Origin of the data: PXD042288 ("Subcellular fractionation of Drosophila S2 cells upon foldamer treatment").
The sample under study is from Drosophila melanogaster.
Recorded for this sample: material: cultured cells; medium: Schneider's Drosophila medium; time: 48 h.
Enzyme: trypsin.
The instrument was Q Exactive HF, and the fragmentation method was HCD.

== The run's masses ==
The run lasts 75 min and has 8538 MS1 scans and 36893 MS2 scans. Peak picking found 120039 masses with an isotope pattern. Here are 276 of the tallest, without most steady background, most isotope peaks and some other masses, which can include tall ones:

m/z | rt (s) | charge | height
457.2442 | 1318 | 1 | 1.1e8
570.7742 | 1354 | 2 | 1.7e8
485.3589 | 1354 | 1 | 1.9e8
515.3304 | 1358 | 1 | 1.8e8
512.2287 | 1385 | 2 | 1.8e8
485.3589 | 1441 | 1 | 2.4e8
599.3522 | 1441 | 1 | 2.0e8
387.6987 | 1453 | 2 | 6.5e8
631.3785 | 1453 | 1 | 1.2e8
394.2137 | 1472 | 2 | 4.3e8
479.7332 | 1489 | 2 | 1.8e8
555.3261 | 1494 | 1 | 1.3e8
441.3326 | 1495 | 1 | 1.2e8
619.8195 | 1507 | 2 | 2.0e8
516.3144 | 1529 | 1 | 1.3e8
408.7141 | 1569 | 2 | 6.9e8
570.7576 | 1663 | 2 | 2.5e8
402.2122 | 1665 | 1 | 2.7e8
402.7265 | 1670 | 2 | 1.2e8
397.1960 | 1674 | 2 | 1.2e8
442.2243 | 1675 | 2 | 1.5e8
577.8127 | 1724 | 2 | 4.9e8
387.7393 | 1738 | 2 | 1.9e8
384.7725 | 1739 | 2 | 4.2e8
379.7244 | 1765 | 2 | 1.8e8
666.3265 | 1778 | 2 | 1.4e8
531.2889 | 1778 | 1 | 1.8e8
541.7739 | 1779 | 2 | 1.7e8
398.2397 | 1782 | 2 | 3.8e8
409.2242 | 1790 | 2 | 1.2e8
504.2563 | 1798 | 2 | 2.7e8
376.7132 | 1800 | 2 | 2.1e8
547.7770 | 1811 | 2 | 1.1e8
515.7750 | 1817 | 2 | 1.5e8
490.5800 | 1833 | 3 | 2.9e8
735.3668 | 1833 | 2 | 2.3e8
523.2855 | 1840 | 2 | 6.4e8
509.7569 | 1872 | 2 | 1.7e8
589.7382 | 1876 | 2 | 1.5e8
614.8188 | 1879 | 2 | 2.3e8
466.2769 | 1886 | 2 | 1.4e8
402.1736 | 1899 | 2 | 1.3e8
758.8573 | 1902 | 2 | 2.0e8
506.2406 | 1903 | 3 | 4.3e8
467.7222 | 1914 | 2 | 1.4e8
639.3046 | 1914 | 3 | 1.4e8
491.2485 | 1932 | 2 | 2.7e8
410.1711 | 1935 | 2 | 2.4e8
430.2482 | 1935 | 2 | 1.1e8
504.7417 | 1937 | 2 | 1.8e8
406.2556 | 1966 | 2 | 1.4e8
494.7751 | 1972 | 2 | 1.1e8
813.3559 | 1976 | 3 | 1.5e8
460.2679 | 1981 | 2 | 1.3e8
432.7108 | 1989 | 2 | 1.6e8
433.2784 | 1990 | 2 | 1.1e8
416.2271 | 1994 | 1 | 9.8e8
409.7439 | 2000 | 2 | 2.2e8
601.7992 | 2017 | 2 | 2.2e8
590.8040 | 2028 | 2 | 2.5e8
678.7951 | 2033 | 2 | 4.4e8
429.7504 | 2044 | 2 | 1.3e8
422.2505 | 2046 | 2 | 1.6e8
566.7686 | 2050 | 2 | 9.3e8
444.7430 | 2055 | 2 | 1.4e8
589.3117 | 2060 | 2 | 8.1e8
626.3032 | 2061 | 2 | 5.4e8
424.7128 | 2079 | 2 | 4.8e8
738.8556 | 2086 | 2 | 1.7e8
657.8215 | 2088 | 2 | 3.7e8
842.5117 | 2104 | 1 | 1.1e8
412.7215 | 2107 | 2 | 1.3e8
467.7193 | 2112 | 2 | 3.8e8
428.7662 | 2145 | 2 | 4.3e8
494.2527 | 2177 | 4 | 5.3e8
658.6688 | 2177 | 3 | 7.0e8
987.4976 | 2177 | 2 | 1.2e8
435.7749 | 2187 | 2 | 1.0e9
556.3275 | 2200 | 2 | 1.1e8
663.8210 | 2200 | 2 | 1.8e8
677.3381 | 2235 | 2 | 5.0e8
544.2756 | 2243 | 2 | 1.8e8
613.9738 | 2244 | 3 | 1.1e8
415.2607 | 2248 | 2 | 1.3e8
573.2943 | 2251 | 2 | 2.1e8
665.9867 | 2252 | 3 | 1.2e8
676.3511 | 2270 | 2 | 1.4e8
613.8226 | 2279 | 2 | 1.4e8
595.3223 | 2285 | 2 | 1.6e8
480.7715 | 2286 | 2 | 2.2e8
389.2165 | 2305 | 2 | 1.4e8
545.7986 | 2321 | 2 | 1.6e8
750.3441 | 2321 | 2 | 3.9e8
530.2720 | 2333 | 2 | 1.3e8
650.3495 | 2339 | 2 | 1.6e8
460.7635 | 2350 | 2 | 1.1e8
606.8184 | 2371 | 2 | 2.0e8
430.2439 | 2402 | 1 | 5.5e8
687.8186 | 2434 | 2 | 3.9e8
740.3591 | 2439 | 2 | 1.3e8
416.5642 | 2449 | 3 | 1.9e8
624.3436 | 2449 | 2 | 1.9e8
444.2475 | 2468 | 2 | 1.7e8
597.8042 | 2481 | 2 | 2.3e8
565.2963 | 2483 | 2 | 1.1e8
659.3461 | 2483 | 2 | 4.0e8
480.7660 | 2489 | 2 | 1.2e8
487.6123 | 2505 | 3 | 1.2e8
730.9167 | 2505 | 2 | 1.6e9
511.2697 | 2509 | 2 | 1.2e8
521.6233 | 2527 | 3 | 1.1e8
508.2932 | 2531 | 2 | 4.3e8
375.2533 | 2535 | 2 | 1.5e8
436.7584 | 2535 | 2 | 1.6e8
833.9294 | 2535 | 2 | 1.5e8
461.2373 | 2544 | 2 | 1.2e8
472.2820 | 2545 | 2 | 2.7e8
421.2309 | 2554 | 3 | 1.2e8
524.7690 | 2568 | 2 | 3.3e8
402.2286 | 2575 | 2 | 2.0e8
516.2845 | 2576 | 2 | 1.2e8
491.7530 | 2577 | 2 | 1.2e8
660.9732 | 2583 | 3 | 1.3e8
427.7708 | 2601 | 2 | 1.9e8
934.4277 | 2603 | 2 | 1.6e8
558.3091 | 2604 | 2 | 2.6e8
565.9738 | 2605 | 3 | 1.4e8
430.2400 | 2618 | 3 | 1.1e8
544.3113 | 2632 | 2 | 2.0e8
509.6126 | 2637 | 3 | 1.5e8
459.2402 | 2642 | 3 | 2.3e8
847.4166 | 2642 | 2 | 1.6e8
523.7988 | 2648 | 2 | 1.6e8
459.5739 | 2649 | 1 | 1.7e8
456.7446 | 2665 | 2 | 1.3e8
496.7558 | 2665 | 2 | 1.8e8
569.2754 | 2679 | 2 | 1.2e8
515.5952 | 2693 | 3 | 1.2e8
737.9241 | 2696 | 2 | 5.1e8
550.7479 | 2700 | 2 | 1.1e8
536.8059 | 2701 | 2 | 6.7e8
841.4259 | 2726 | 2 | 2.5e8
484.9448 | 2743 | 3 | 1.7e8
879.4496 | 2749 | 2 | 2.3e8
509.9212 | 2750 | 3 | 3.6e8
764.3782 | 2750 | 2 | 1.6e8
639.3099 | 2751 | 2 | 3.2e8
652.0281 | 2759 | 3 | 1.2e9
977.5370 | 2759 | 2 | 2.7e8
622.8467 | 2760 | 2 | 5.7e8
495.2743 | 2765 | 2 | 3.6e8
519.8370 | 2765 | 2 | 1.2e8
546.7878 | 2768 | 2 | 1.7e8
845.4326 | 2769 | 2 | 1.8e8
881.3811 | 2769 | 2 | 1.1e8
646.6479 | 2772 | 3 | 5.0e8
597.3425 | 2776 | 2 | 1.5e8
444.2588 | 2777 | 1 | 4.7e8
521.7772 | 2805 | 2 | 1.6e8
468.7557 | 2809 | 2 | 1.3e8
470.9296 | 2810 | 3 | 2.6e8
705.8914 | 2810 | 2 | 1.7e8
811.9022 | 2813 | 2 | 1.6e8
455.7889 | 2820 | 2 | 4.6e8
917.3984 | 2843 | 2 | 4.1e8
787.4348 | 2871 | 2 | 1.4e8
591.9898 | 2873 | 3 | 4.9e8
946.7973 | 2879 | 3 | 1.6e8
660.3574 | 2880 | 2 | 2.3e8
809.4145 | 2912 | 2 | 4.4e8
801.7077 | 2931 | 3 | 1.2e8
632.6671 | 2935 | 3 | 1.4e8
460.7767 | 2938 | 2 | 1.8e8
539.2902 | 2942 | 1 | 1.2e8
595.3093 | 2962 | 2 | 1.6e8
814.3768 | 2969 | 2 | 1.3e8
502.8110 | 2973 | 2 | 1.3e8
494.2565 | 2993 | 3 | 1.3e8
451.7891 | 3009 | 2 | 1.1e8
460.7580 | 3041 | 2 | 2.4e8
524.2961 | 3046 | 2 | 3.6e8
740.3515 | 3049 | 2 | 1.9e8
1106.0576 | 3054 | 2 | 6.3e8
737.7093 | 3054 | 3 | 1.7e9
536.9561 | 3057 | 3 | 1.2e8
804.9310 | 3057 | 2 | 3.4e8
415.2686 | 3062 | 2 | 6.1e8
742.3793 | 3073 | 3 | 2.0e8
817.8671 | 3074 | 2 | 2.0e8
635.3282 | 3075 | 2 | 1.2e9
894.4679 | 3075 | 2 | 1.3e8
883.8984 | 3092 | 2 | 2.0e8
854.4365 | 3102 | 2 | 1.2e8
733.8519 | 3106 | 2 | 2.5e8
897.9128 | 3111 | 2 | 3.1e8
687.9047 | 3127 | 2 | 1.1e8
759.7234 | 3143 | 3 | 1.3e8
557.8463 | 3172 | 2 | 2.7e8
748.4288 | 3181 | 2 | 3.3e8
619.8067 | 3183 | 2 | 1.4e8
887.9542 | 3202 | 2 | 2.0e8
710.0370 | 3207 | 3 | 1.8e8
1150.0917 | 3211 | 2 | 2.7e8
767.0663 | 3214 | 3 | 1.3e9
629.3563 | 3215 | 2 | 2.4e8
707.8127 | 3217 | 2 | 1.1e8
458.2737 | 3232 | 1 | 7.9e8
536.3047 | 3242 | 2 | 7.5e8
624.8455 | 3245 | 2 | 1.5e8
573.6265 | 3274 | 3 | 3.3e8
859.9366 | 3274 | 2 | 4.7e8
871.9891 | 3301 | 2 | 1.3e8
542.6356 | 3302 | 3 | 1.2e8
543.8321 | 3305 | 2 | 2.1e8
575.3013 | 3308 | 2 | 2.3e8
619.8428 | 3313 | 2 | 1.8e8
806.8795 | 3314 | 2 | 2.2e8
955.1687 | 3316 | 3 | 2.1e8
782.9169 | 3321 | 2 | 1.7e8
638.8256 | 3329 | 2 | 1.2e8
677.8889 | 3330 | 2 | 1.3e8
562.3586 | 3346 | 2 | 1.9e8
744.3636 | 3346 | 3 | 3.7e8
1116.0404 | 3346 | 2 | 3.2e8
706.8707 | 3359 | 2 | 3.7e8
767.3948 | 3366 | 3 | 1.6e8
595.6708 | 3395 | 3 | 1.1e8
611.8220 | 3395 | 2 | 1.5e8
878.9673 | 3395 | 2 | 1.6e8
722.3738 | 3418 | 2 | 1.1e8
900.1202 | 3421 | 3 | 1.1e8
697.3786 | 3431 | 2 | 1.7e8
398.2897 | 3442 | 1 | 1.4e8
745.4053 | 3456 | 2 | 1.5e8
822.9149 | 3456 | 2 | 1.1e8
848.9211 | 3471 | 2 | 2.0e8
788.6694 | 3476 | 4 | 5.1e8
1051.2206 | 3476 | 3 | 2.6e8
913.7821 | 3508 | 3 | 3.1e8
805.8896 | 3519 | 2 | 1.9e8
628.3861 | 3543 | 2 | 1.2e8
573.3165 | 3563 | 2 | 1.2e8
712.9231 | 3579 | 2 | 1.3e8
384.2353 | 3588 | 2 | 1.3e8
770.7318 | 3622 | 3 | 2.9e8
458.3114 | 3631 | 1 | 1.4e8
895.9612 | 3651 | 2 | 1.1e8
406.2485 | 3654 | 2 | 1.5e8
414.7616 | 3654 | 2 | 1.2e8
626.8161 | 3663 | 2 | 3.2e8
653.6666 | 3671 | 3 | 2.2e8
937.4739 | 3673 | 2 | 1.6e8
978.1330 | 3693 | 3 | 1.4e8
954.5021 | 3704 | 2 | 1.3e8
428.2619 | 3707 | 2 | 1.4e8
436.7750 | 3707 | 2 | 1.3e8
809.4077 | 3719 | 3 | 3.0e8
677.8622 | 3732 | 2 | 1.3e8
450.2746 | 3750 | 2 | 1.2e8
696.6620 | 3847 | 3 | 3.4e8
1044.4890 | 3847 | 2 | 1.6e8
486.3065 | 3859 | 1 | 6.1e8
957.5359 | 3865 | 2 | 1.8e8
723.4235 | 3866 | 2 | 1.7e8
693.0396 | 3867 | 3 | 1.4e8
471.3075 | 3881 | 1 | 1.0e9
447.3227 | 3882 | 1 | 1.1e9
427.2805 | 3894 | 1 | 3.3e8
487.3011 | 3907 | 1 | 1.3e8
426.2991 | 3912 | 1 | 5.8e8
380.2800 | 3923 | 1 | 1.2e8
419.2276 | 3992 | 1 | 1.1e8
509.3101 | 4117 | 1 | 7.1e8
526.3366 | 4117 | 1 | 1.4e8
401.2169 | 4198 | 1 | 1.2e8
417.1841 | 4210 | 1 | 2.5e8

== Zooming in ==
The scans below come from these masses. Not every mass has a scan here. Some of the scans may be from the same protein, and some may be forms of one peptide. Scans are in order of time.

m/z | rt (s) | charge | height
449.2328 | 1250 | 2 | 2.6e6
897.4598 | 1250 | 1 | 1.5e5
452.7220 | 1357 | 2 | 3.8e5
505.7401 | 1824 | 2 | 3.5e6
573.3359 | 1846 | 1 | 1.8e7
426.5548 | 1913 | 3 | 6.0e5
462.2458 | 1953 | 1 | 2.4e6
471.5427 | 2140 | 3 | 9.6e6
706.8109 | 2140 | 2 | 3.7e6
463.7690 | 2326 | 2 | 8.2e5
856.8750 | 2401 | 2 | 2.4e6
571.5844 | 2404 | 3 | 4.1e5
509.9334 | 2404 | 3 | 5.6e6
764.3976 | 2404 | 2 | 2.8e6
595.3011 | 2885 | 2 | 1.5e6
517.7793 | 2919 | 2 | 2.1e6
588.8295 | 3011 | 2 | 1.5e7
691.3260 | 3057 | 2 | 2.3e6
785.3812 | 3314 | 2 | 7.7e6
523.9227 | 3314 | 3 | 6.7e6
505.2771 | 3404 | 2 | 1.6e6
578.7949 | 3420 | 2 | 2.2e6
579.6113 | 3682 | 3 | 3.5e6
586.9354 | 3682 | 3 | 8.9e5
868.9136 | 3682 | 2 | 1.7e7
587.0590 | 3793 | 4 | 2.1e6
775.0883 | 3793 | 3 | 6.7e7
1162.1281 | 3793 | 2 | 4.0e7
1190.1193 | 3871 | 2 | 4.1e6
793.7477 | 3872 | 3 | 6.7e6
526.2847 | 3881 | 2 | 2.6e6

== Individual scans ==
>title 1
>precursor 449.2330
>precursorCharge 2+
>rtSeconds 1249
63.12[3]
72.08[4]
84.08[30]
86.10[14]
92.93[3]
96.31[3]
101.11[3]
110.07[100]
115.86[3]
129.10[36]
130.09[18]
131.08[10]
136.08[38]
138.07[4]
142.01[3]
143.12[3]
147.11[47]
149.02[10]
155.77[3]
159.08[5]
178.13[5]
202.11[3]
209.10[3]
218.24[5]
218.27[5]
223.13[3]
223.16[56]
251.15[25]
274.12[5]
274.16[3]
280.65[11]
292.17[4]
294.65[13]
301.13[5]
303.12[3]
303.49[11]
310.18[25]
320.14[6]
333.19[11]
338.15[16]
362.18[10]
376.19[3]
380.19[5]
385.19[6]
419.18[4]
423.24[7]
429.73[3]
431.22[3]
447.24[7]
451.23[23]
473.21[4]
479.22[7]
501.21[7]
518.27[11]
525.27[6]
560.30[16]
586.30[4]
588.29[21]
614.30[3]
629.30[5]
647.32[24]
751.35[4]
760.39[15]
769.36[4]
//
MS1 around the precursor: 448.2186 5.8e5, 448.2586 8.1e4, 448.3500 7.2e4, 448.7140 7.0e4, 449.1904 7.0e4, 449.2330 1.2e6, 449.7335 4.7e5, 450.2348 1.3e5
Fragment annotation: 147.11: y1, 310.18: y2, 447.24: y3, 518.27: y4, 647.32: y5, 760.39: y6, 251.15: b2, 380.19: b3, 451.23: b4, 588.29: b5, 294.65: b5(2+), 751.35: b6, 376.19: b6(2+), 129.10: y1-18, 130.09: y1-17, 292.17: y2-18, 629.30: y5-18, 362.18: b3-18, 223.16: a2, 423.24: a4, 560.30: a5, 209.10: internal-AH, 301.13: internal-HY, 320.14: internal-EAH-18, 338.15: internal-EAH, 501.21: internal-EAHY, 84.08: Imm-K-17, 86.10: Imm-L/I, 101.11: Imm-K, 110.07: Imm-H, 136.08: Imm-Y
Call: HIEAHYK (prob. 99%)
From: Phosphomannomutase (Pmm2, Q9VTZ6)

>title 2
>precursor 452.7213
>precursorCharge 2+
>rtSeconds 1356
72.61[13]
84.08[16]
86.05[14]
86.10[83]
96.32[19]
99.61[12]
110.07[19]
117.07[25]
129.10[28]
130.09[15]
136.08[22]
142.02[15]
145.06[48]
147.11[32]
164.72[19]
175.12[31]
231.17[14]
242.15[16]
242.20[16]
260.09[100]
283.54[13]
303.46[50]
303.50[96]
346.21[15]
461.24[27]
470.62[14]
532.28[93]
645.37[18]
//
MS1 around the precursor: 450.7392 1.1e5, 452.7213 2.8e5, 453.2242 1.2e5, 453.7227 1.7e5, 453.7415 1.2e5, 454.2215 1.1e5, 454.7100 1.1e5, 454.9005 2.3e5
Fragment annotation: 147.11: y1, 346.21: y3, 461.24: y4, 532.28: y5, 645.37: y6, 145.06: b2, 260.09: b3, 129.10: y1-18, 130.09: y1-17, 117.07: a2, 84.08: Imm-K-17, 86.10: Imm-L/I
Call: SGDLADAQK (prob. 99%)
From: Kazachoc, isoform D (kcc, Q8MLQ5)

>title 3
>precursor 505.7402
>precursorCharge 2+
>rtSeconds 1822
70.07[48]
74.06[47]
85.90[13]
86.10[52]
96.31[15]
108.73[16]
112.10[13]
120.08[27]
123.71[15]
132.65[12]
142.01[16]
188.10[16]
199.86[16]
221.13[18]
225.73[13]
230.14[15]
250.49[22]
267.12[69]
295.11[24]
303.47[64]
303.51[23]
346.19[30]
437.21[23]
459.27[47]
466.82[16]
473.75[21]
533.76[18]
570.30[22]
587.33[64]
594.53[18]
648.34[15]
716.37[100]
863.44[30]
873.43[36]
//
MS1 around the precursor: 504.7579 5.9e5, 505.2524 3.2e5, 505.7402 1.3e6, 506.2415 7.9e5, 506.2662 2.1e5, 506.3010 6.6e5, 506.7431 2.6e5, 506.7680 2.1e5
Fragment annotation: 346.19: y3, 459.27: y4, 230.14: y4(2+), 587.33: y5, 716.37: y6, 863.44: y7, 295.11: b2, 570.30: y5-17, 267.12: a2, 86.10: Imm-L/I, 120.08: Imm-F
Call: M(+15.99)FEQLNGR (prob. 99%)
From: Phosphomannomutase (Pmm2, Q9VTZ6)

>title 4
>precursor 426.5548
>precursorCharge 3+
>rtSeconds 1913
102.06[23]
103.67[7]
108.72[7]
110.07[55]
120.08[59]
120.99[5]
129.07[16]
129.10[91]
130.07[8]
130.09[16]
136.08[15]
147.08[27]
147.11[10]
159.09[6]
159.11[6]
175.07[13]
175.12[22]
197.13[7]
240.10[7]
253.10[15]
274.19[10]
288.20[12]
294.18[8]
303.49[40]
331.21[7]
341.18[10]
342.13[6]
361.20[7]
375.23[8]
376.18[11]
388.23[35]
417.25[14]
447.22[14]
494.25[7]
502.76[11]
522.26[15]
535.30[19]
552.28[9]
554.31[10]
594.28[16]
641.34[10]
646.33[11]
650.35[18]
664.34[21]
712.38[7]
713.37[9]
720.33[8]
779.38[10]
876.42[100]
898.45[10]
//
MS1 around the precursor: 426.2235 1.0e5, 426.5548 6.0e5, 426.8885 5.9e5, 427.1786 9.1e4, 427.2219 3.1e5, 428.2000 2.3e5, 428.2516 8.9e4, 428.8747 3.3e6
Fragment annotation: 175.12: y1, 274.19: y2, 388.23: y3, 535.30: y4, 664.34: y5, 779.38: y6, 876.42: y7, 502.76: y8(2+), 175.07: b2, 552.28: b10(2+), 646.33: y5-18, 494.25: y8-17(2+), 147.08: a2, 102.06: Imm-E, 120.08: Imm-F
Call: SSVKPDEFNVR (prob. 99%)
From: Kazachoc, isoform D (kcc, Q8MLQ5)

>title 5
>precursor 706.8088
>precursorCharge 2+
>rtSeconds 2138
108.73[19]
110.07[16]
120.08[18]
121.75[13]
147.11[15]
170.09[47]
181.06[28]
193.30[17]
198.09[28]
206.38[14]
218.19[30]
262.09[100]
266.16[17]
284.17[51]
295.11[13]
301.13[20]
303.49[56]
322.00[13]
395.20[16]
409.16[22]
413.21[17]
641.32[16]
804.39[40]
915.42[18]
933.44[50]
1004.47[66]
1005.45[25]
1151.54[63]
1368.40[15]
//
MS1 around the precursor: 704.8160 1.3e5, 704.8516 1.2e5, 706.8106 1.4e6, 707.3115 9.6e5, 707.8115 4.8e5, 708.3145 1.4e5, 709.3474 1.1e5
Fragment annotation: 147.11: y1, 284.17: y2, 413.21: y3, 641.32: y5, 804.39: y6, 933.44: y7, 1004.47: y8, 1151.54: y9, 262.09: b2, 409.16: b3, 266.16: y2-18, 395.20: y3-18, 915.42: y7-18, 198.09: b2-64, 110.07: Imm-H, 120.08: Imm-F
Call: NM(+15.99)FAEYDIEHK (prob. 99%)
From: Phosphomannomutase (Pmm2, Q9VTZ6)

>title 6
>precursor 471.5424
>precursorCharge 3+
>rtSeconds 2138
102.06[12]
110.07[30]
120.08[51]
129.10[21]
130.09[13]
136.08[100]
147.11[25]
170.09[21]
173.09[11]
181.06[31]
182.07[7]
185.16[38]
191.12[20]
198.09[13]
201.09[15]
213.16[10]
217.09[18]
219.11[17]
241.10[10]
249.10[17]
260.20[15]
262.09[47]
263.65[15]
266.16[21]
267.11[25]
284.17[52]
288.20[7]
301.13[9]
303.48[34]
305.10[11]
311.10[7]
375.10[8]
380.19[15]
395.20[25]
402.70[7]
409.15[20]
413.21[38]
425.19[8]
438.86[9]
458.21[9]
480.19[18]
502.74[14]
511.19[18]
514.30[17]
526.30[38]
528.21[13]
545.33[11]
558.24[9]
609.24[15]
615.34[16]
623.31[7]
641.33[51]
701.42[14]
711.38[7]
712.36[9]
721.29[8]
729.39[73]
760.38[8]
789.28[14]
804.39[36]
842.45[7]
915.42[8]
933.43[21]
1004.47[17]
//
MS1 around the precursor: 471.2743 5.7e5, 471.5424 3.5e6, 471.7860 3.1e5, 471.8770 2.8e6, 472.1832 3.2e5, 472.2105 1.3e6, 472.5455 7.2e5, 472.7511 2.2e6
The same neutral mass as scan 5, in a different charge state and at about the same time. Recurring here: scan 5's b3, y1, y2, y3, y5, y6, y7 and y8.
Fragment annotation: 147.11: y1, 284.17: y2, 413.21: y3, 526.30: y4, 263.65: y4(2+), 641.33: y5, 804.39: y6, 402.70: y6(2+), 933.43: y7, 1004.47: y8, 502.74: y8(2+), 262.09: b2, 409.15: b3, 480.19: b4, 609.24: b5, 129.10: y1-18, 130.09: y1-17, 266.16: y2-18, 395.20: y3-18, 623.31: y5-18, 915.42: y7-18, 458.21: y7-18(2+), 198.09: b2-64, 173.09: internal-AE-28, 191.12: internal-FA-28, 201.09: internal-AE, 219.11: internal-FA, 249.10: internal-EH-18, 267.11: internal-EH, 380.19: internal-IEH, 102.06: Imm-E, 110.07: Imm-H, 120.08: Imm-F, 136.08: Imm-Y
Call: NM(+15.99)FAEYDIEHK (prob. 99%)
From: Phosphomannomutase (Pmm2, Q9VTZ6)

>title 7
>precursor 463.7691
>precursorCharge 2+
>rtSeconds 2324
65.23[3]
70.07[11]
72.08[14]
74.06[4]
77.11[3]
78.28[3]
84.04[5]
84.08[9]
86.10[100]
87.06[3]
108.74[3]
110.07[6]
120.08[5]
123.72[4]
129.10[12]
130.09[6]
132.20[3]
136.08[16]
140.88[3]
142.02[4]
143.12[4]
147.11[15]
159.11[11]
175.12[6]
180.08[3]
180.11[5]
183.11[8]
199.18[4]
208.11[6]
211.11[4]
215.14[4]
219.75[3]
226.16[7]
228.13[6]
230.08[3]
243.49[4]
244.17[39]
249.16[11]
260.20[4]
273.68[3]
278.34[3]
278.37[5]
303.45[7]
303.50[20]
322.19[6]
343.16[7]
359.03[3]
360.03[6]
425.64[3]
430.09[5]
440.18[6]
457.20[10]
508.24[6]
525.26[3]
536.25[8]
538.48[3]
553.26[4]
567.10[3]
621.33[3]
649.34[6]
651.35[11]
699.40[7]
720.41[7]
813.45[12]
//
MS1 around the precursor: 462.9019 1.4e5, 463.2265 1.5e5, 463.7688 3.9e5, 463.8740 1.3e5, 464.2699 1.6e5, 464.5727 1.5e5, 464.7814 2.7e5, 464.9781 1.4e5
Fragment annotation: 147.11: y1, 244.17: y2, 699.40: y6, 813.45: y7, 228.13: b2, 343.16: b3, 457.20: b4, 129.10: y1-18, 130.09: y1-17, 226.16: y2-18, 211.11: b2-17, 440.18: b4-17, 553.26: b5-17, 230.08: internal-ND, 70.07: Imm-P, 84.08: Imm-K-17, 86.10: Imm-L/I, 87.06: Imm-N
Call: LNDNLLPK (prob. 99%)
From: Kazachoc, isoform D (kcc, Q8MLQ5)

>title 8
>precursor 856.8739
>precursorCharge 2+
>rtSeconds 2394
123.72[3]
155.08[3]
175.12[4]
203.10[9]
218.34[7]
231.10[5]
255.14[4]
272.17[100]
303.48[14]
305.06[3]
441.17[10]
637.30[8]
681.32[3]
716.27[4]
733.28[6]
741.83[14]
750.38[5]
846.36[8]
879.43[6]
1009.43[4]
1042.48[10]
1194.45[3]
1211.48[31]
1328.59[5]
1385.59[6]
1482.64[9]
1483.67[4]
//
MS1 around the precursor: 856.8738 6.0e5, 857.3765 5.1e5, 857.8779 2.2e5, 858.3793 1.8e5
Fragment annotation: 175.12: y1, 272.17: y2, 637.30: y5, 750.38: y6, 879.43: y7, 1042.48: y8, 1328.59: y11, 1385.59: y12, 1482.64: y13, 741.83: y13(2+), 231.10: b2, 255.14: y2-17, 203.10: a2, 155.08: internal-PG, 441.17: internal-PGGND
Call: TEPGGNDYEIYSDPR (prob. 99%)
From: Phosphomannomutase (Pmm2, Q9VTZ6)

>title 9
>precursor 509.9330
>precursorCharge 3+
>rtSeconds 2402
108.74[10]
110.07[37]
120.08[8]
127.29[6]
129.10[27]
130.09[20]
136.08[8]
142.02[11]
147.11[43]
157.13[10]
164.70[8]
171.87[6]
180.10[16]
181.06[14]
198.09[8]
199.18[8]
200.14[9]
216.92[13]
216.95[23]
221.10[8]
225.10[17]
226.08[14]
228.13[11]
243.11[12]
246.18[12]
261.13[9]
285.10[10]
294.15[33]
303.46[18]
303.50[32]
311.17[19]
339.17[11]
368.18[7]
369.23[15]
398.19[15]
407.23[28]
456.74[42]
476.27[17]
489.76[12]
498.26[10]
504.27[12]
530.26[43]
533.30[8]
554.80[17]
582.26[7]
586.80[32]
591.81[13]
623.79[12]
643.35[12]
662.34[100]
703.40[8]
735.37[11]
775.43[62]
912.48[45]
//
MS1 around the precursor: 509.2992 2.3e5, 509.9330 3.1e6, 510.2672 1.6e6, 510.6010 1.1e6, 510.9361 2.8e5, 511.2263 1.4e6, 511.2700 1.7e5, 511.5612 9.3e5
Fragment annotation: 147.11: y1, 246.18: y2, 476.27: y4, 662.34: y6, 775.43: y7, 912.48: y8, 456.74: y8(2+), 530.26: y9(2+), 586.80: y10(2+), 643.35: y11(2+), 243.11: b2, 129.10: y1-18, 130.09: y1-17, 498.26: y9-64(2+), 554.80: y10-64(2+), 225.10: b2-18, 226.08: b2-17, 339.17: b3-17, 735.37: b6-18, 368.18: b6-18(2+), 200.14: internal-NI-28, 228.13: internal-NI, 261.13: internal-IM(+15.99), 285.10: internal-M(+15.99)H, 398.19: internal-IM(+15.99)H, 110.07: Imm-H
Call: QNIIM(+15.99)HLGEETVK (prob. 99%)
From: Phosphomannomutase (Pmm2, Q9VTZ6)

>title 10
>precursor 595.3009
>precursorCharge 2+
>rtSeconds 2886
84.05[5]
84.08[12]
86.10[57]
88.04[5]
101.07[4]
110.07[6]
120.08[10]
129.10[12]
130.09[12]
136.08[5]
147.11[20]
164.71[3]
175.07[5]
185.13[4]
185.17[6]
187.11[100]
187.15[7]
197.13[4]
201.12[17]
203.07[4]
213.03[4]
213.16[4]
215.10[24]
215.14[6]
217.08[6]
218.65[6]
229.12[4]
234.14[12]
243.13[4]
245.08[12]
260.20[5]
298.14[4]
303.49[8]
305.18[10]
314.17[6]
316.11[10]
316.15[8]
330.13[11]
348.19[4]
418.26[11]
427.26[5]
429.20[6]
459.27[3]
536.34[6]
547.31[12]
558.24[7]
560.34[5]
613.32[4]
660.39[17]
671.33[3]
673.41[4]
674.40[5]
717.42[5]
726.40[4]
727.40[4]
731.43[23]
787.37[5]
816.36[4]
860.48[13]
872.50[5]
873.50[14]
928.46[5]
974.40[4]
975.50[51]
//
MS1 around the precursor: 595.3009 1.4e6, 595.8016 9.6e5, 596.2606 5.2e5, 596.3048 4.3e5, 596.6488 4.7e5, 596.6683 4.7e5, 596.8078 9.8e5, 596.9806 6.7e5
Fragment annotation: 147.11: y1, 234.14: y2, 305.18: y3, 418.26: y4, 547.31: y5, 660.39: y6, 731.43: y7, 860.48: y8, 975.50: y9, 215.10: b2, 330.13: b3, 129.10: y1-18, 130.09: y1-17, 88.04: a1, 187.11: a2, 185.13: internal-AL, 215.14: internal-LE-28, 217.08: internal-DE-28, 243.13: internal-LE, 245.08: internal-DE, 314.17: internal-EAL, 316.11: internal-DEA, 427.26: internal-ALEL, 429.20: internal-DEAL, 84.05: Imm-E-18, 84.08: Imm-K-17, 86.10: Imm-L/I
Call: DVDEALELASK (prob. 99%)
From: Deoxyribonuclease TATDN1 (CG3358-RC, C9QP59)

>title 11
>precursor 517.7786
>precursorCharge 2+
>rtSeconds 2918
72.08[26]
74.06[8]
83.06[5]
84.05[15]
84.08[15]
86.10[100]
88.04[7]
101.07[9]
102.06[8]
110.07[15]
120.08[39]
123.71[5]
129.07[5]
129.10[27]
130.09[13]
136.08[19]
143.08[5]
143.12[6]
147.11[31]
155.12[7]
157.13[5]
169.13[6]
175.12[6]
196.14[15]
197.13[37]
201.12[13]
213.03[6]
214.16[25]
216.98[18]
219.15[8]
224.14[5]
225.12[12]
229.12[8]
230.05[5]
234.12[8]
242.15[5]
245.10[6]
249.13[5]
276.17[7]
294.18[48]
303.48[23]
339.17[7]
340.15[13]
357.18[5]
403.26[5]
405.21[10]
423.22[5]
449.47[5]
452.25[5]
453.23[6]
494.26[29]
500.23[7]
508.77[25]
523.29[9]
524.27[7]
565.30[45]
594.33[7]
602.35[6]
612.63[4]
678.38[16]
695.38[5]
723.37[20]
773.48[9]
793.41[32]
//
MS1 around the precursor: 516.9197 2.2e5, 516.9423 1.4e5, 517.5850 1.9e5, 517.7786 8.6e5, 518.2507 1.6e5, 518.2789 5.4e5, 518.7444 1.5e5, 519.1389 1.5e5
Fragment annotation: 147.11: y1, 294.18: y2, 423.22: y3, 494.26: y4, 565.30: y5, 678.38: y6, 793.41: y7, 242.15: b2, 357.18: b3, 129.10: y1-18, 130.09: y1-17, 276.17: y2-18, 405.21: y3-18, 224.14: b2-18, 225.12: b2-17, 339.17: b3-18, 340.15: b3-17, 452.25: b4-18, 453.23: b4-17, 523.29: b5-18, 524.27: b5-17, 594.33: b6-18, 723.37: b7-18, 101.07: a1, 214.16: a2, 508.77: parent-18(2+), 143.08: internal-AA, 201.12: internal-LD-28, 229.12: internal-LD, 84.05: Imm-E-18, 84.08: Imm-K-17, 86.10: Imm-L/I, 88.04: Imm-D, 102.06: Imm-E, 120.08: Imm-F
Call: QLDLAAEFK (prob. 99%)
From: Deoxyribonuclease TATDN1 (CG3358-RC, C9QP59)

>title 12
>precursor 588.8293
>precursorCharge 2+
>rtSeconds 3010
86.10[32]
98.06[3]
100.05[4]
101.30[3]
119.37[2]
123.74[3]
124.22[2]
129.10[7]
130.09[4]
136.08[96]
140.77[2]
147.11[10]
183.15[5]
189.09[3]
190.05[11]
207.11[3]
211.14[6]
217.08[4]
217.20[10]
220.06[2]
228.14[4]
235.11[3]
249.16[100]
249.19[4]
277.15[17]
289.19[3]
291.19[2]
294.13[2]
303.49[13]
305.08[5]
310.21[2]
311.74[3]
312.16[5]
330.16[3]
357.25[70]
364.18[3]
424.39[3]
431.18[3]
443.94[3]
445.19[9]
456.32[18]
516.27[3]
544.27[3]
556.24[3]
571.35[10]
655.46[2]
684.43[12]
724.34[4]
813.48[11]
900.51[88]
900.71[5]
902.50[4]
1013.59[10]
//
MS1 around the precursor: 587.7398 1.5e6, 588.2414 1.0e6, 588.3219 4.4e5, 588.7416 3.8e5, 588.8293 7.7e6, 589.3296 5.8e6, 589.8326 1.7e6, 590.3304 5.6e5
Fragment annotation: 147.11: y1, 357.25: y3, 456.32: y4, 571.35: y5, 684.43: y6, 813.48: y7, 900.51: y8, 1013.59: y9, 277.15: b2, 364.18: b3, 129.10: y1-18, 130.09: y1-17, 249.16: a2, 183.15: internal-PI-28, 189.09: internal-SE-28, 211.14: internal-PI, 217.08: internal-SE, 310.21: internal-VPI, 312.16: internal-DVP, 330.16: internal-LSE, 445.19: internal-SELD, 86.10: Imm-L/I, 136.08: Imm-Y
Call: YLSELDVPIK (prob. 99%)
From: Phosphomannomutase (Pmm2, Q9VTZ6)

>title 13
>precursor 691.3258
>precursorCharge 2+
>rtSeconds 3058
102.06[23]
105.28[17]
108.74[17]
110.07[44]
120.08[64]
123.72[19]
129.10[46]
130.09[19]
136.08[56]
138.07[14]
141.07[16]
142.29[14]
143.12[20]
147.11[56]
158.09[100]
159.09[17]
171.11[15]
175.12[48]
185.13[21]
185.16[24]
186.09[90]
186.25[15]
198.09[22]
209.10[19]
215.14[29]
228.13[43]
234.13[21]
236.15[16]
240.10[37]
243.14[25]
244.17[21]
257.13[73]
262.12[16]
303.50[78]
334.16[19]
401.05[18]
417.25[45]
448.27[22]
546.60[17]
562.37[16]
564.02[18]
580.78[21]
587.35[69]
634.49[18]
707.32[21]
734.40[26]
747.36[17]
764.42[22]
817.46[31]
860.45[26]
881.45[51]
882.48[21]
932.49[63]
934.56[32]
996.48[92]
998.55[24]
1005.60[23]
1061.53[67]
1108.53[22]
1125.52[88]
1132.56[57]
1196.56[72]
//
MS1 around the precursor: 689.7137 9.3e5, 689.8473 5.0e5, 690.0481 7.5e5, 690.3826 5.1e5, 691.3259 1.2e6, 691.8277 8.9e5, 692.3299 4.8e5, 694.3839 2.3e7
Fragment annotation: 175.12: y1, 417.25: y3, 587.35: y5, 734.40: y6, 881.45: y7, 996.48: y8, 1125.52: y9, 1196.56: y10, 186.09: b2, 257.13: b3, 817.46: y7-64, 932.49: y8-64, 1061.53: y9-64, 1132.56: y10-64, 240.10: b3-17, 158.09: a2, 102.06: Imm-E, 120.08: Imm-F
Call: NAAEDFM(+15.99)GILER (prob. 99%)
From: Deoxyribonuclease TATDN1 (CG3358-RC, C9QP59)

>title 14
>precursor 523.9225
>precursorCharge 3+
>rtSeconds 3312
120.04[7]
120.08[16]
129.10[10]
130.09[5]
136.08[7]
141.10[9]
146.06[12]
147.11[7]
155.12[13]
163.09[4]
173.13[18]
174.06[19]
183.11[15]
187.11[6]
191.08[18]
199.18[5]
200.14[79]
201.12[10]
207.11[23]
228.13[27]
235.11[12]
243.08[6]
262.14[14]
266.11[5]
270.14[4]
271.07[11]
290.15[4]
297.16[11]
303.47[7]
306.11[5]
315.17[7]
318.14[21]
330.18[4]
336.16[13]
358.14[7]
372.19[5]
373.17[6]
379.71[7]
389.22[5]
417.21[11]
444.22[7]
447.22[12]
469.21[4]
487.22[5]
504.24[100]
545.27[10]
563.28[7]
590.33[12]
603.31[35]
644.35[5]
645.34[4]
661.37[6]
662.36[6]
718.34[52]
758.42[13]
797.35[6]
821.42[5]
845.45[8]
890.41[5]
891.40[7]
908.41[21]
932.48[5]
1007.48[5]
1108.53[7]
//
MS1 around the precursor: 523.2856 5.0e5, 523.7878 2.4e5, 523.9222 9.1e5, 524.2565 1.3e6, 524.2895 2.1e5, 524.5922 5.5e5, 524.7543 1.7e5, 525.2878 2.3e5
Fragment annotation: 147.11: y1, 262.14: y2, 447.22: y4, 504.24: y5, 603.31: y6, 718.34: y7, 908.41: y8, 1007.48: y9, 1108.53: y10, 228.13: b2, 315.17: b3, 563.28: b5, 662.36: b6, 129.10: y1-18, 130.09: y1-17, 372.19: y3-18, 373.17: y3-17, 487.22: y5-17, 890.41: y8-18, 297.16: b3-18, 444.22: b4-18, 545.27: b5-18, 644.35: b6-18, 200.14: a2, 173.13: internal-IS-28, 183.11: internal-IS-18, 201.12: internal-IS, 207.11: internal-SF-28, 235.11: internal-SF, 290.15: internal-VW(+3.99), 306.11: internal-W(+3.99)D, 318.14: internal-SFT-18, 336.16: internal-SFT, 358.14: internal-GGQD, 120.08: Imm-F
Call: NISFTVW(+3.99)DVGGQDK (prob. 90%)
From: ADP-ribosylation factor 1 (Arf1, P61209)

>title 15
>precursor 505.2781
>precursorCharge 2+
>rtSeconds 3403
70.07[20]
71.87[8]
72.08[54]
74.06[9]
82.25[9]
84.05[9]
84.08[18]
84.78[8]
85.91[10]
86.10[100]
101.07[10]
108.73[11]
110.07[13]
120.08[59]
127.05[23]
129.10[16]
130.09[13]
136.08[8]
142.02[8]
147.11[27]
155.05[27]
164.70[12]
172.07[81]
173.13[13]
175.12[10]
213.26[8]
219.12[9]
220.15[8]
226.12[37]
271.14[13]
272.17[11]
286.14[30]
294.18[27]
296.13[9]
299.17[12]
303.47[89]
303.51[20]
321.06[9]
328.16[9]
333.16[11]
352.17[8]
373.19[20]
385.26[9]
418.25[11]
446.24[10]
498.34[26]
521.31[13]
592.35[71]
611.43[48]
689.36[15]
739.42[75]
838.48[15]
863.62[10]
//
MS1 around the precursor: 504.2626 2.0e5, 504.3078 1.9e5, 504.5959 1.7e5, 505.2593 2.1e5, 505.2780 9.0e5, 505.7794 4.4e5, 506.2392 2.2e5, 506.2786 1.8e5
Fragment annotation: 147.11: y1, 294.18: y2, 521.31: y4, 592.35: y5, 739.42: y6, 838.48: y7, 172.07: b2, 271.14: b3, 129.10: y1-18, 130.09: y1-17, 155.05: b2-17, 219.12: internal-FA, 299.17: internal-ANL, 333.16: internal-FAN, 446.24: internal-FANL, 72.08: Imm-V, 84.08: Imm-K-17, 86.10: Imm-L/I, 120.08: Imm-F
Call: GNVFANLFK (prob. 99%)
From: ADP-ribosylation factor 1 (Arf1, P61209)
Probable second peptide in the scan: GDLILIIPR/2 at m/z 505.32, with 175.12: y1, 272.17: y2, 286.14: b3, 385.26: y3, 498.34: y4, 611.43: y5

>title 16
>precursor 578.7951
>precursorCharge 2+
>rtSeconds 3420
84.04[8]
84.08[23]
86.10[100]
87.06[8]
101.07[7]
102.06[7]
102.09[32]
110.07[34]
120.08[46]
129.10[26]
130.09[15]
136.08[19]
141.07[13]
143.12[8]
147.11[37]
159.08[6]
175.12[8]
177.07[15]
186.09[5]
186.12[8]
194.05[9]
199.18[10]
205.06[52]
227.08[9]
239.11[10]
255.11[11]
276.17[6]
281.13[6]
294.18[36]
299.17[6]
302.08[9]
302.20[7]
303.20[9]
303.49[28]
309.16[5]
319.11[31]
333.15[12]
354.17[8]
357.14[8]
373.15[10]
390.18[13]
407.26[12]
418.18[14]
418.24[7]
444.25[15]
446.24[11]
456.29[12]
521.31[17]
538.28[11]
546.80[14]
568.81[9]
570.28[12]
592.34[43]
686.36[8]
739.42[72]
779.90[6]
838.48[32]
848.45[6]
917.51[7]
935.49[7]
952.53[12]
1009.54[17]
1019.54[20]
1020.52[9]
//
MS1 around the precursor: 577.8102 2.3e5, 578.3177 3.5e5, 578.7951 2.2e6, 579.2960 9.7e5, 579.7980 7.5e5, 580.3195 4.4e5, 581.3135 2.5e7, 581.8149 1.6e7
Relative to scan 15, this peptide measures about 147.03 Da heavier. The peaks in common include scan 15's y1, y2, y4, y5, y6 and y7. Shifted by that mass: that scan's b2 to 319.11 (b3 here), b3 to 418.18 (b4 here).
Fragment annotation: 147.11: y1, 294.18: y2, 407.26: y3, 521.31: y4, 592.34: y5, 739.42: y6, 838.48: y7, 952.53: y8, 1009.54: y9, 205.06: b2, 319.11: b3, 418.18: b4, 129.10: y1-18, 130.09: y1-17, 276.17: y2-18, 935.49: y8-17, 141.07: b2-64, 255.11: b3-64, 302.08: b3-17, 354.17: b4-64, 177.07: a2, 390.18: a4, 546.80: parent-64(2+), 570.28: parent-17(2+), 186.09: internal-AN, 299.17: internal-ANL, 333.15: internal-FAN, 446.24: internal-FANL, 84.08: Imm-K-17, 86.10: Imm-L/I, 87.06: Imm-N, 120.08: Imm-F
Call: M(+15.99)GNVFANLFK (prob. 99%)
From: ADP-ribosylation factor 1 (Arf1, P61209)

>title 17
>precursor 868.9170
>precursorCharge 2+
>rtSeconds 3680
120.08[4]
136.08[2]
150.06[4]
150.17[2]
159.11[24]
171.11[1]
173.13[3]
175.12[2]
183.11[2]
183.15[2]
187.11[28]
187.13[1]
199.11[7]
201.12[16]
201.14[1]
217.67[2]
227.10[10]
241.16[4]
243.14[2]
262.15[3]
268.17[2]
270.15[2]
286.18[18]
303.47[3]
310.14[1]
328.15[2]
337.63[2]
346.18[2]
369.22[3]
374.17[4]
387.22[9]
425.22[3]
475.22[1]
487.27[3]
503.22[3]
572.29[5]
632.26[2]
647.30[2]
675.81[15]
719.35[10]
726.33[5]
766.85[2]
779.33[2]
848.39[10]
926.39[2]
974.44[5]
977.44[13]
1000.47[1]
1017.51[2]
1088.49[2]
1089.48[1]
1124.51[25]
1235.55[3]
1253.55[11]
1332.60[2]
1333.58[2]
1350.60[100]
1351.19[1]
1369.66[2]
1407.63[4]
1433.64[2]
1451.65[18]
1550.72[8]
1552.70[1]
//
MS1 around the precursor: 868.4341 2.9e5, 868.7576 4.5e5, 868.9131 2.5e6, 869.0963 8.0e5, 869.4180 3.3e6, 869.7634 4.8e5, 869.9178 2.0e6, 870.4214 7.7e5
Fragment annotation: 175.12: y1, 262.15: y2, 425.22: y3, 572.29: y4, 719.35: y5, 848.39: y6, 977.44: y7, 1124.51: y8, 1253.55: y9, 1350.60: y10, 675.81: y10(2+), 1451.65: y11, 726.33: y11(2+), 1550.72: y12, 187.11: b2, 286.18: b3, 387.22: b4, 1235.55: y9-18, 1332.60: y10-18, 1333.58: y10-17, 1433.64: y11-18, 766.85: y12-18(2+), 268.17: b3-18, 369.22: b4-18, 1000.47: b9-18, 159.11: a2, 171.11: internal-TP-28, 173.13: internal-VT-28, 183.11: internal-VT-18, 199.11: internal-TP, 201.12: internal-VT, 227.10: internal-PE, 310.14: internal-TPE-18, 328.15: internal-TPE, 374.17: internal-PEF, 475.22: internal-TPEF, 503.22: internal-PEFE, 632.26: internal-PEFEE, 779.33: internal-PEFEEF, 120.08: Imm-F, 136.08: Imm-Y
Call: SVVTPEFEEFFYSR (prob. 99%)
From: Phosphomannomutase (Pmm2, Q9VTZ6)

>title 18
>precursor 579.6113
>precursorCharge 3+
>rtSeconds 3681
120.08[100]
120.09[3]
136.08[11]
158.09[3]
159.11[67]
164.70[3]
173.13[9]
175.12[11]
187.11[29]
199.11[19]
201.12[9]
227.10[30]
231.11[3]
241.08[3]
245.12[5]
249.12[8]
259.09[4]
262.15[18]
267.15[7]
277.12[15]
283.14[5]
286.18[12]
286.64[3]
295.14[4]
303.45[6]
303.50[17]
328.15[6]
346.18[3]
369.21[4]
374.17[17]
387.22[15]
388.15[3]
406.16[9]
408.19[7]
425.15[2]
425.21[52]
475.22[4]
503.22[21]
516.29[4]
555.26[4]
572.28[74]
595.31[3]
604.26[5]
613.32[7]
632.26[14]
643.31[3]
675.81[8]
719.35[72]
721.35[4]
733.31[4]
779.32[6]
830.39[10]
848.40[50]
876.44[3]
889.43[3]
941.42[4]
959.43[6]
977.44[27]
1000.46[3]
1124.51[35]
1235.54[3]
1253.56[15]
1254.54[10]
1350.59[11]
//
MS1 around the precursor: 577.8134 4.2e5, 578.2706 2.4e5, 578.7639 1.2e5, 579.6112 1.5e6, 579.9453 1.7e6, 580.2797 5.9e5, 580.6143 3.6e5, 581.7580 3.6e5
The same neutral mass as scan 17, in a different charge state and at about the same time. The peaks in common include scan 17's y4, y5, y6, y7, y8, y9, y10 and y10(2+).
Fragment annotation: 175.12: y1, 262.15: y2, 425.21: y3, 572.28: y4, 286.64: y4(2+), 719.35: y5, 848.40: y6, 977.44: y7, 1124.51: y8, 1253.56: y9, 1350.59: y10, 675.81: y10(2+), 187.11: b2, 286.18: b3, 387.22: b4, 613.32: b6, 889.43: b8, 158.09: y1-17, 245.12: y2-17, 408.19: y3-17, 555.26: y4-17, 830.39: y6-18, 959.43: y7-18, 1235.54: y9-18, 369.21: b4-18, 595.31: b6-18, 1000.46: b9-18, 159.11: a2, 173.13: internal-VT-28, 199.11: internal-TP, 201.12: internal-VT, 227.10: internal-PE, 241.08: internal-EE-18, 249.12: internal-EF-28, 259.09: internal-EE, 267.15: internal-FF-28, 277.12: internal-EF, 295.14: internal-FF, 328.15: internal-TPE, 374.17: internal-PEF, 406.16: internal-EFE, 475.22: internal-TPEF, 503.22: internal-PEFE, 632.26: internal-PEFEE, 779.32: internal-PEFEEF, 120.08: Imm-F, 136.08: Imm-Y
Call: SVVTPEFEEFFYSR (prob. 99%)
From: Phosphomannomutase (Pmm2, Q9VTZ6)

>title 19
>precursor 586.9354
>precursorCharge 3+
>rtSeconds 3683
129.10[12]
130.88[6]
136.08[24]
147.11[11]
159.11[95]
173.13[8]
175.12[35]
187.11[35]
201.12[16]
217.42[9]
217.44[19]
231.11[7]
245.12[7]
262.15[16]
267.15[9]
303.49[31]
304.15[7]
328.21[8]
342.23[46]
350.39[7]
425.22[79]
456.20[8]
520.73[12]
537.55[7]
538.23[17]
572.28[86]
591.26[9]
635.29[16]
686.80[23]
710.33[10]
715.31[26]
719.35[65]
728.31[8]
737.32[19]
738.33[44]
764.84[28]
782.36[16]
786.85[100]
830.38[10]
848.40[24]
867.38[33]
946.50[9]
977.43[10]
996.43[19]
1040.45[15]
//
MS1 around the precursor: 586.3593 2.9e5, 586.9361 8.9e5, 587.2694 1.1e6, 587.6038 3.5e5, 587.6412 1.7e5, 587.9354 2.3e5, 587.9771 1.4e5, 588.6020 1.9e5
Relative to scan 17, this peptide measures about 21.96 Da heavier. The peaks in common include scan 17's b2, y1, y2, y3, y4, y5, y6 and y7. Moved by the same mass, divided by the ion's charge: that scan's y10(2+) to 686.80, y11(2+) to 737.32.
Fragment annotation: 175.12: y1, 262.15: y2, 425.22: y3, 572.28: y4, 719.35: y5, 848.40: y6, 977.43: y7, 686.80: y10(2+), 737.32: y11(2+), 786.85: y12(2+), 187.11: b2, 635.29: b6, 782.36: b7, 1040.45: b9, 245.12: y2-17, 830.38: y6-18, 728.31: y11-18(2+), 159.11: a2, 173.13: internal-VT-28, 201.12: internal-VT, 136.08: Imm-Y
Call: SVVTPEFEEFFYSR + a sodium ion in place of a proton (+21.982 Da) (site open) (prob. 90%)
From: Phosphomannomutase (Pmm2, Q9VTZ6)

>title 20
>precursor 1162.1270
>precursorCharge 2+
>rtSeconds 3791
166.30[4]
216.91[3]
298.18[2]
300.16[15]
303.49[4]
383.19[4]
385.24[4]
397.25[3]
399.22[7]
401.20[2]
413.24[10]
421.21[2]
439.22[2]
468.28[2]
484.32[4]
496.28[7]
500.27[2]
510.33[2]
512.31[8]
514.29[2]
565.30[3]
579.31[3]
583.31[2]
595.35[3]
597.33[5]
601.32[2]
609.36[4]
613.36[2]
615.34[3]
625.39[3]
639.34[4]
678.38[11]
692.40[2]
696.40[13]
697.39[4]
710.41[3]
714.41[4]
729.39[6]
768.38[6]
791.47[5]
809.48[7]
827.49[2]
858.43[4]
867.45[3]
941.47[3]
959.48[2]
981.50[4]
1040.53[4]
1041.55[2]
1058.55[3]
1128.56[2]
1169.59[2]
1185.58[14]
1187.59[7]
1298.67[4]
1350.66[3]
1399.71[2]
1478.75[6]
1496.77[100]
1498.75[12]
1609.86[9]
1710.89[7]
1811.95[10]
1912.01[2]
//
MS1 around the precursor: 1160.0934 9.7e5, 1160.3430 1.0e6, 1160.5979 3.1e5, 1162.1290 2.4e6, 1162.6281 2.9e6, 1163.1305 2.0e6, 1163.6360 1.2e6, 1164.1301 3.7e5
Fragment annotation: 439.22: y3, 639.34: y5, 768.38: y6, 867.45: y7, 981.50: y8, 1128.56: y9, 1185.58: y10, 1298.67: y11, 1399.71: y12, 1496.77: y13, 1609.86: y14, 1710.89: y15, 1811.95: y16, 300.16: b3, 413.24: b4, 512.31: b5, 613.36: b6, 714.41: b7, 827.49: b8, 421.21: y3-18, 1478.75: y13-18, 595.35: b6-18, 696.40: b7-18, 809.48: b8-18, 385.24: a4, 484.32: a5, 399.22: internal-GEIV
Call: LGEIVTTIPTIGFNVETVEYK (prob. 99%)
From: ADP-ribosylation factor 1 (Arf1, P61209) (or a close relative)

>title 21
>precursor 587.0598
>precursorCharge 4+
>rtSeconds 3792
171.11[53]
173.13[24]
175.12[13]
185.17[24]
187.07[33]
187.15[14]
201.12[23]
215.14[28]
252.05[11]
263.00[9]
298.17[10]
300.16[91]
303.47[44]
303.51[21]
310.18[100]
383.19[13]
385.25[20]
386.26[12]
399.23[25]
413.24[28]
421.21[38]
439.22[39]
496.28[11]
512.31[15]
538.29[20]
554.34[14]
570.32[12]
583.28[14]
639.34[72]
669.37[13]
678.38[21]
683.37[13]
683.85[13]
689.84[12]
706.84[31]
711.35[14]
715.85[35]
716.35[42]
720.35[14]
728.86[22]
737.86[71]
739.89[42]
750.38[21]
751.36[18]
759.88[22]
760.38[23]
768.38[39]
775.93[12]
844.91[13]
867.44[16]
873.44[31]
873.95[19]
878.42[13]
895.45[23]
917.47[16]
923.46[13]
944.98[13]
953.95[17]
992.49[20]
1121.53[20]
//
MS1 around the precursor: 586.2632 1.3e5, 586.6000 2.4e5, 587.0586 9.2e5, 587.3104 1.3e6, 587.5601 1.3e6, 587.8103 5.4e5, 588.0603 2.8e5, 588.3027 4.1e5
Fragment annotation: none made
Call: no peptide assigned

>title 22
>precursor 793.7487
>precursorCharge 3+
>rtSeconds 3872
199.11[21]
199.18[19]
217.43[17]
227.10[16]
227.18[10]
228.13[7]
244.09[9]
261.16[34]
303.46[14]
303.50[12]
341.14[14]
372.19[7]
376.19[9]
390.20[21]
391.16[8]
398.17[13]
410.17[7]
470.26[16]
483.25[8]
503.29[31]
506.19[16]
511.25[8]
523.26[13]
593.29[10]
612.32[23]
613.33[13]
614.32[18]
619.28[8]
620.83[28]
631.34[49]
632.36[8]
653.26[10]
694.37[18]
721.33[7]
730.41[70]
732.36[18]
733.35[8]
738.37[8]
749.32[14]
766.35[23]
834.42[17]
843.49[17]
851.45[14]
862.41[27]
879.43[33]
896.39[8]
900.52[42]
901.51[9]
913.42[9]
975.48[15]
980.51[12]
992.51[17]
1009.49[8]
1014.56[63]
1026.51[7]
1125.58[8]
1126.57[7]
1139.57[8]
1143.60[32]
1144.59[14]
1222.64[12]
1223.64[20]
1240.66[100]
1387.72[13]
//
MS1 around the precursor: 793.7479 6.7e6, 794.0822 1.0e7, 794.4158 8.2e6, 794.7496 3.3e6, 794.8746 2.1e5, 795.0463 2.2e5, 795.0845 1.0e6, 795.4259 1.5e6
Fragment annotation: 261.16: y3, 390.20: y4, 503.29: y5, 631.34: y6, 730.41: y7, 843.49: y8, 900.52: y9, 1014.56: y10, 1143.60: y11, 1240.66: y12, 620.83: y12(2+), 1387.72: y13, 694.37: y13(2+), 227.18: b2, 470.26: b4, 732.36: b6, 879.43: b7, 992.51: b8, 1139.57: b9, 372.19: y4-18, 613.33: y6-18, 614.32: y6-17, 1125.58: y11-18, 1126.57: y11-17, 1222.64: y12-18, 1223.64: y12-17, 612.32: y12-17(2+), 975.48: b8-17, 199.18: a2, 199.11: internal-PE-28, 227.10: internal-PE, 228.13: internal-LN, 244.09: internal-NE, 341.14: internal-PEN, 376.19: internal-DFI, 398.17: internal-PENG, 410.17: internal-FDF, 506.19: internal-NEFD, 523.26: internal-FDFI
Call: ILNEFDFIFPENGLVQIEGGK (prob. 99%)
From: Phosphomannomutase (Pmm2, Q9VTZ6)

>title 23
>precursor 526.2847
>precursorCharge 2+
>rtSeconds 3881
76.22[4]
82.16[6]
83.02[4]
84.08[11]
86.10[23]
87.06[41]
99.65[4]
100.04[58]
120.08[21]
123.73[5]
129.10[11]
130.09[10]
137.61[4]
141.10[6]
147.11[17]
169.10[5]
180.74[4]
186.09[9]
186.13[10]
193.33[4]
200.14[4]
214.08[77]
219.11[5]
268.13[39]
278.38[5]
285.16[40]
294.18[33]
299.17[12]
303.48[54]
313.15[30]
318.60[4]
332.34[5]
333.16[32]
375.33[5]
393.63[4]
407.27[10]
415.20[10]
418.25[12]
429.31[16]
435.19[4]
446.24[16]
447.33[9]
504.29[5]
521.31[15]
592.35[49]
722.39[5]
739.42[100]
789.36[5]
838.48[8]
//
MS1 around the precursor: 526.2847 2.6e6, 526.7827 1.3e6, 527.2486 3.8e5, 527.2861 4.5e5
Compared with scan 15, the neutral mass is about 42.01 Da heavier. The peaks in common include that scan's y1, y2, y4, y5, y6 and y7. Moved by the same mass: that scan's b2 to 214.08, b3 to 313.15.
Fragment annotation: 147.11: y1, 294.18: y2, 407.27: y3, 521.31: y4, 592.35: y5, 739.42: y6, 838.48: y7, 100.04: b1, 214.08: b2, 313.15: b3, 129.10: y1-18, 130.09: y1-17, 504.29: y4-17, 722.39: y6-17, 186.09: a2, 285.16: a3, 219.11: internal-FA, 299.17: internal-ANL, 333.16: internal-FAN, 446.24: internal-FANL, 84.08: Imm-K-17, 86.10: Imm-L/I, 87.06: Imm-N, 120.08: Imm-F
Call: (+42.01)-GNVFANLFK (prob. 99%)
From: ADP-ribosylation factor 1 (Arf1, P61209)

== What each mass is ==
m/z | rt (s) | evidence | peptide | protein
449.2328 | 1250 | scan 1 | HIEAHYK | Pmm2
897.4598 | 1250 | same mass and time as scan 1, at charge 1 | HIEAHYK | Pmm2
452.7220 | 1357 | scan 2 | SGDLADAQK | kcc
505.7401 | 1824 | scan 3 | M(+15.99)FEQLNGR | Pmm2
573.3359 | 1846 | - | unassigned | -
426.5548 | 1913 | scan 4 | SSVKPDEFNVR | kcc
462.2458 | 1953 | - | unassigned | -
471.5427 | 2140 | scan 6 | NM(+15.99)FAEYDIEHK | Pmm2
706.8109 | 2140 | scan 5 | NM(+15.99)FAEYDIEHK | Pmm2
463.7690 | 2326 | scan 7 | LNDNLLPK | kcc
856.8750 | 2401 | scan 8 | TEPGGNDYEIYSDPR | Pmm2
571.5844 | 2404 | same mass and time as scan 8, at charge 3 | TEPGGNDYEIYSDPR | Pmm2
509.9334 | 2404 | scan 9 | QNIIM(+15.99)HLGEETVK | Pmm2
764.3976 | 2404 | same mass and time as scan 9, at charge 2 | QNIIM(+15.99)HLGEETVK | Pmm2
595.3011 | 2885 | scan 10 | DVDEALELASK | Deoxyribonuclease TATDN1 (C9QP59)
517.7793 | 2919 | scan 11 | QLDLAAEFK | Deoxyribonuclease TATDN1 (C9QP59)
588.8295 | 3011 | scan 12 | YLSELDVPIK | Pmm2
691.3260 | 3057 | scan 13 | NAAEDFM(+15.99)GILER | Deoxyribonuclease TATDN1 (C9QP59)
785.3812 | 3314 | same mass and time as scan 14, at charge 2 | NISFTVW(+3.99)DVGGQDK | Arf1
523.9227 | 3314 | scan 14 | NISFTVW(+3.99)DVGGQDK | Arf1
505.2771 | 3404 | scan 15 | GNVFANLFK | Arf1
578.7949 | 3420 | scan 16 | M(+15.99)GNVFANLFK | Arf1
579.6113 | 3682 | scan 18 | SVVTPEFEEFFYSR | Pmm2
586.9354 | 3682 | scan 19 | SVVTPEFEEFFYSR with a sodium ion in place of a proton (+21.982 Da) (unlocalised) | Pmm2
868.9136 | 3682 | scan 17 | SVVTPEFEEFFYSR | Pmm2
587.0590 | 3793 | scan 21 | unassigned | -
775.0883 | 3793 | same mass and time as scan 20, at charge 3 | LGEIVTTIPTIGFNVETVEYK | Arf1 (or a close relative)
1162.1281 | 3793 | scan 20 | LGEIVTTIPTIGFNVETVEYK | Arf1 (or a close relative)
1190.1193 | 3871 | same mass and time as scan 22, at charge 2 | ILNEFDFIFPENGLVQIEGGK | Pmm2
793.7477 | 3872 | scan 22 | ILNEFDFIFPENGLVQIEGGK | Pmm2
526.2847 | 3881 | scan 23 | (+42.01)-GNVFANLFK | Arf1

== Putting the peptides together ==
- Scans 1, 3, 5, 6, 8, 9, 12, 17, 18, 19 and 22: 8 peptides of Phosphomannomutase (Pmm2, Q9VTZ6). These scans cover residues 26-39, 57-64, 66-86, 91-103, 112-121, 148-158, 201-207 and 218-232 of its 254 residues.
- Scans 2, 4 and 7: 3 peptides of Kazachoc, isoform D (kcc, Q8MLQ5). These scans cover residues 416-424, 675-682 and 994-1004 of its 1074 residues.
- Scans 10, 11 and 13: 3 peptides of Deoxyribonuclease TATDN1 (CG3358-RC, C9QP59). These scans cover residues 58-68, 136-144 and 153-164 of its 309 residues.
- Scans 14, 15, 16, 20 and 23: 4 peptides of ADP-ribosylation factor 1 (Arf1, P61209). These scans cover residues 1-10 and 39-73 of its 182 residues. 1 of the peptides could also come from a close relative.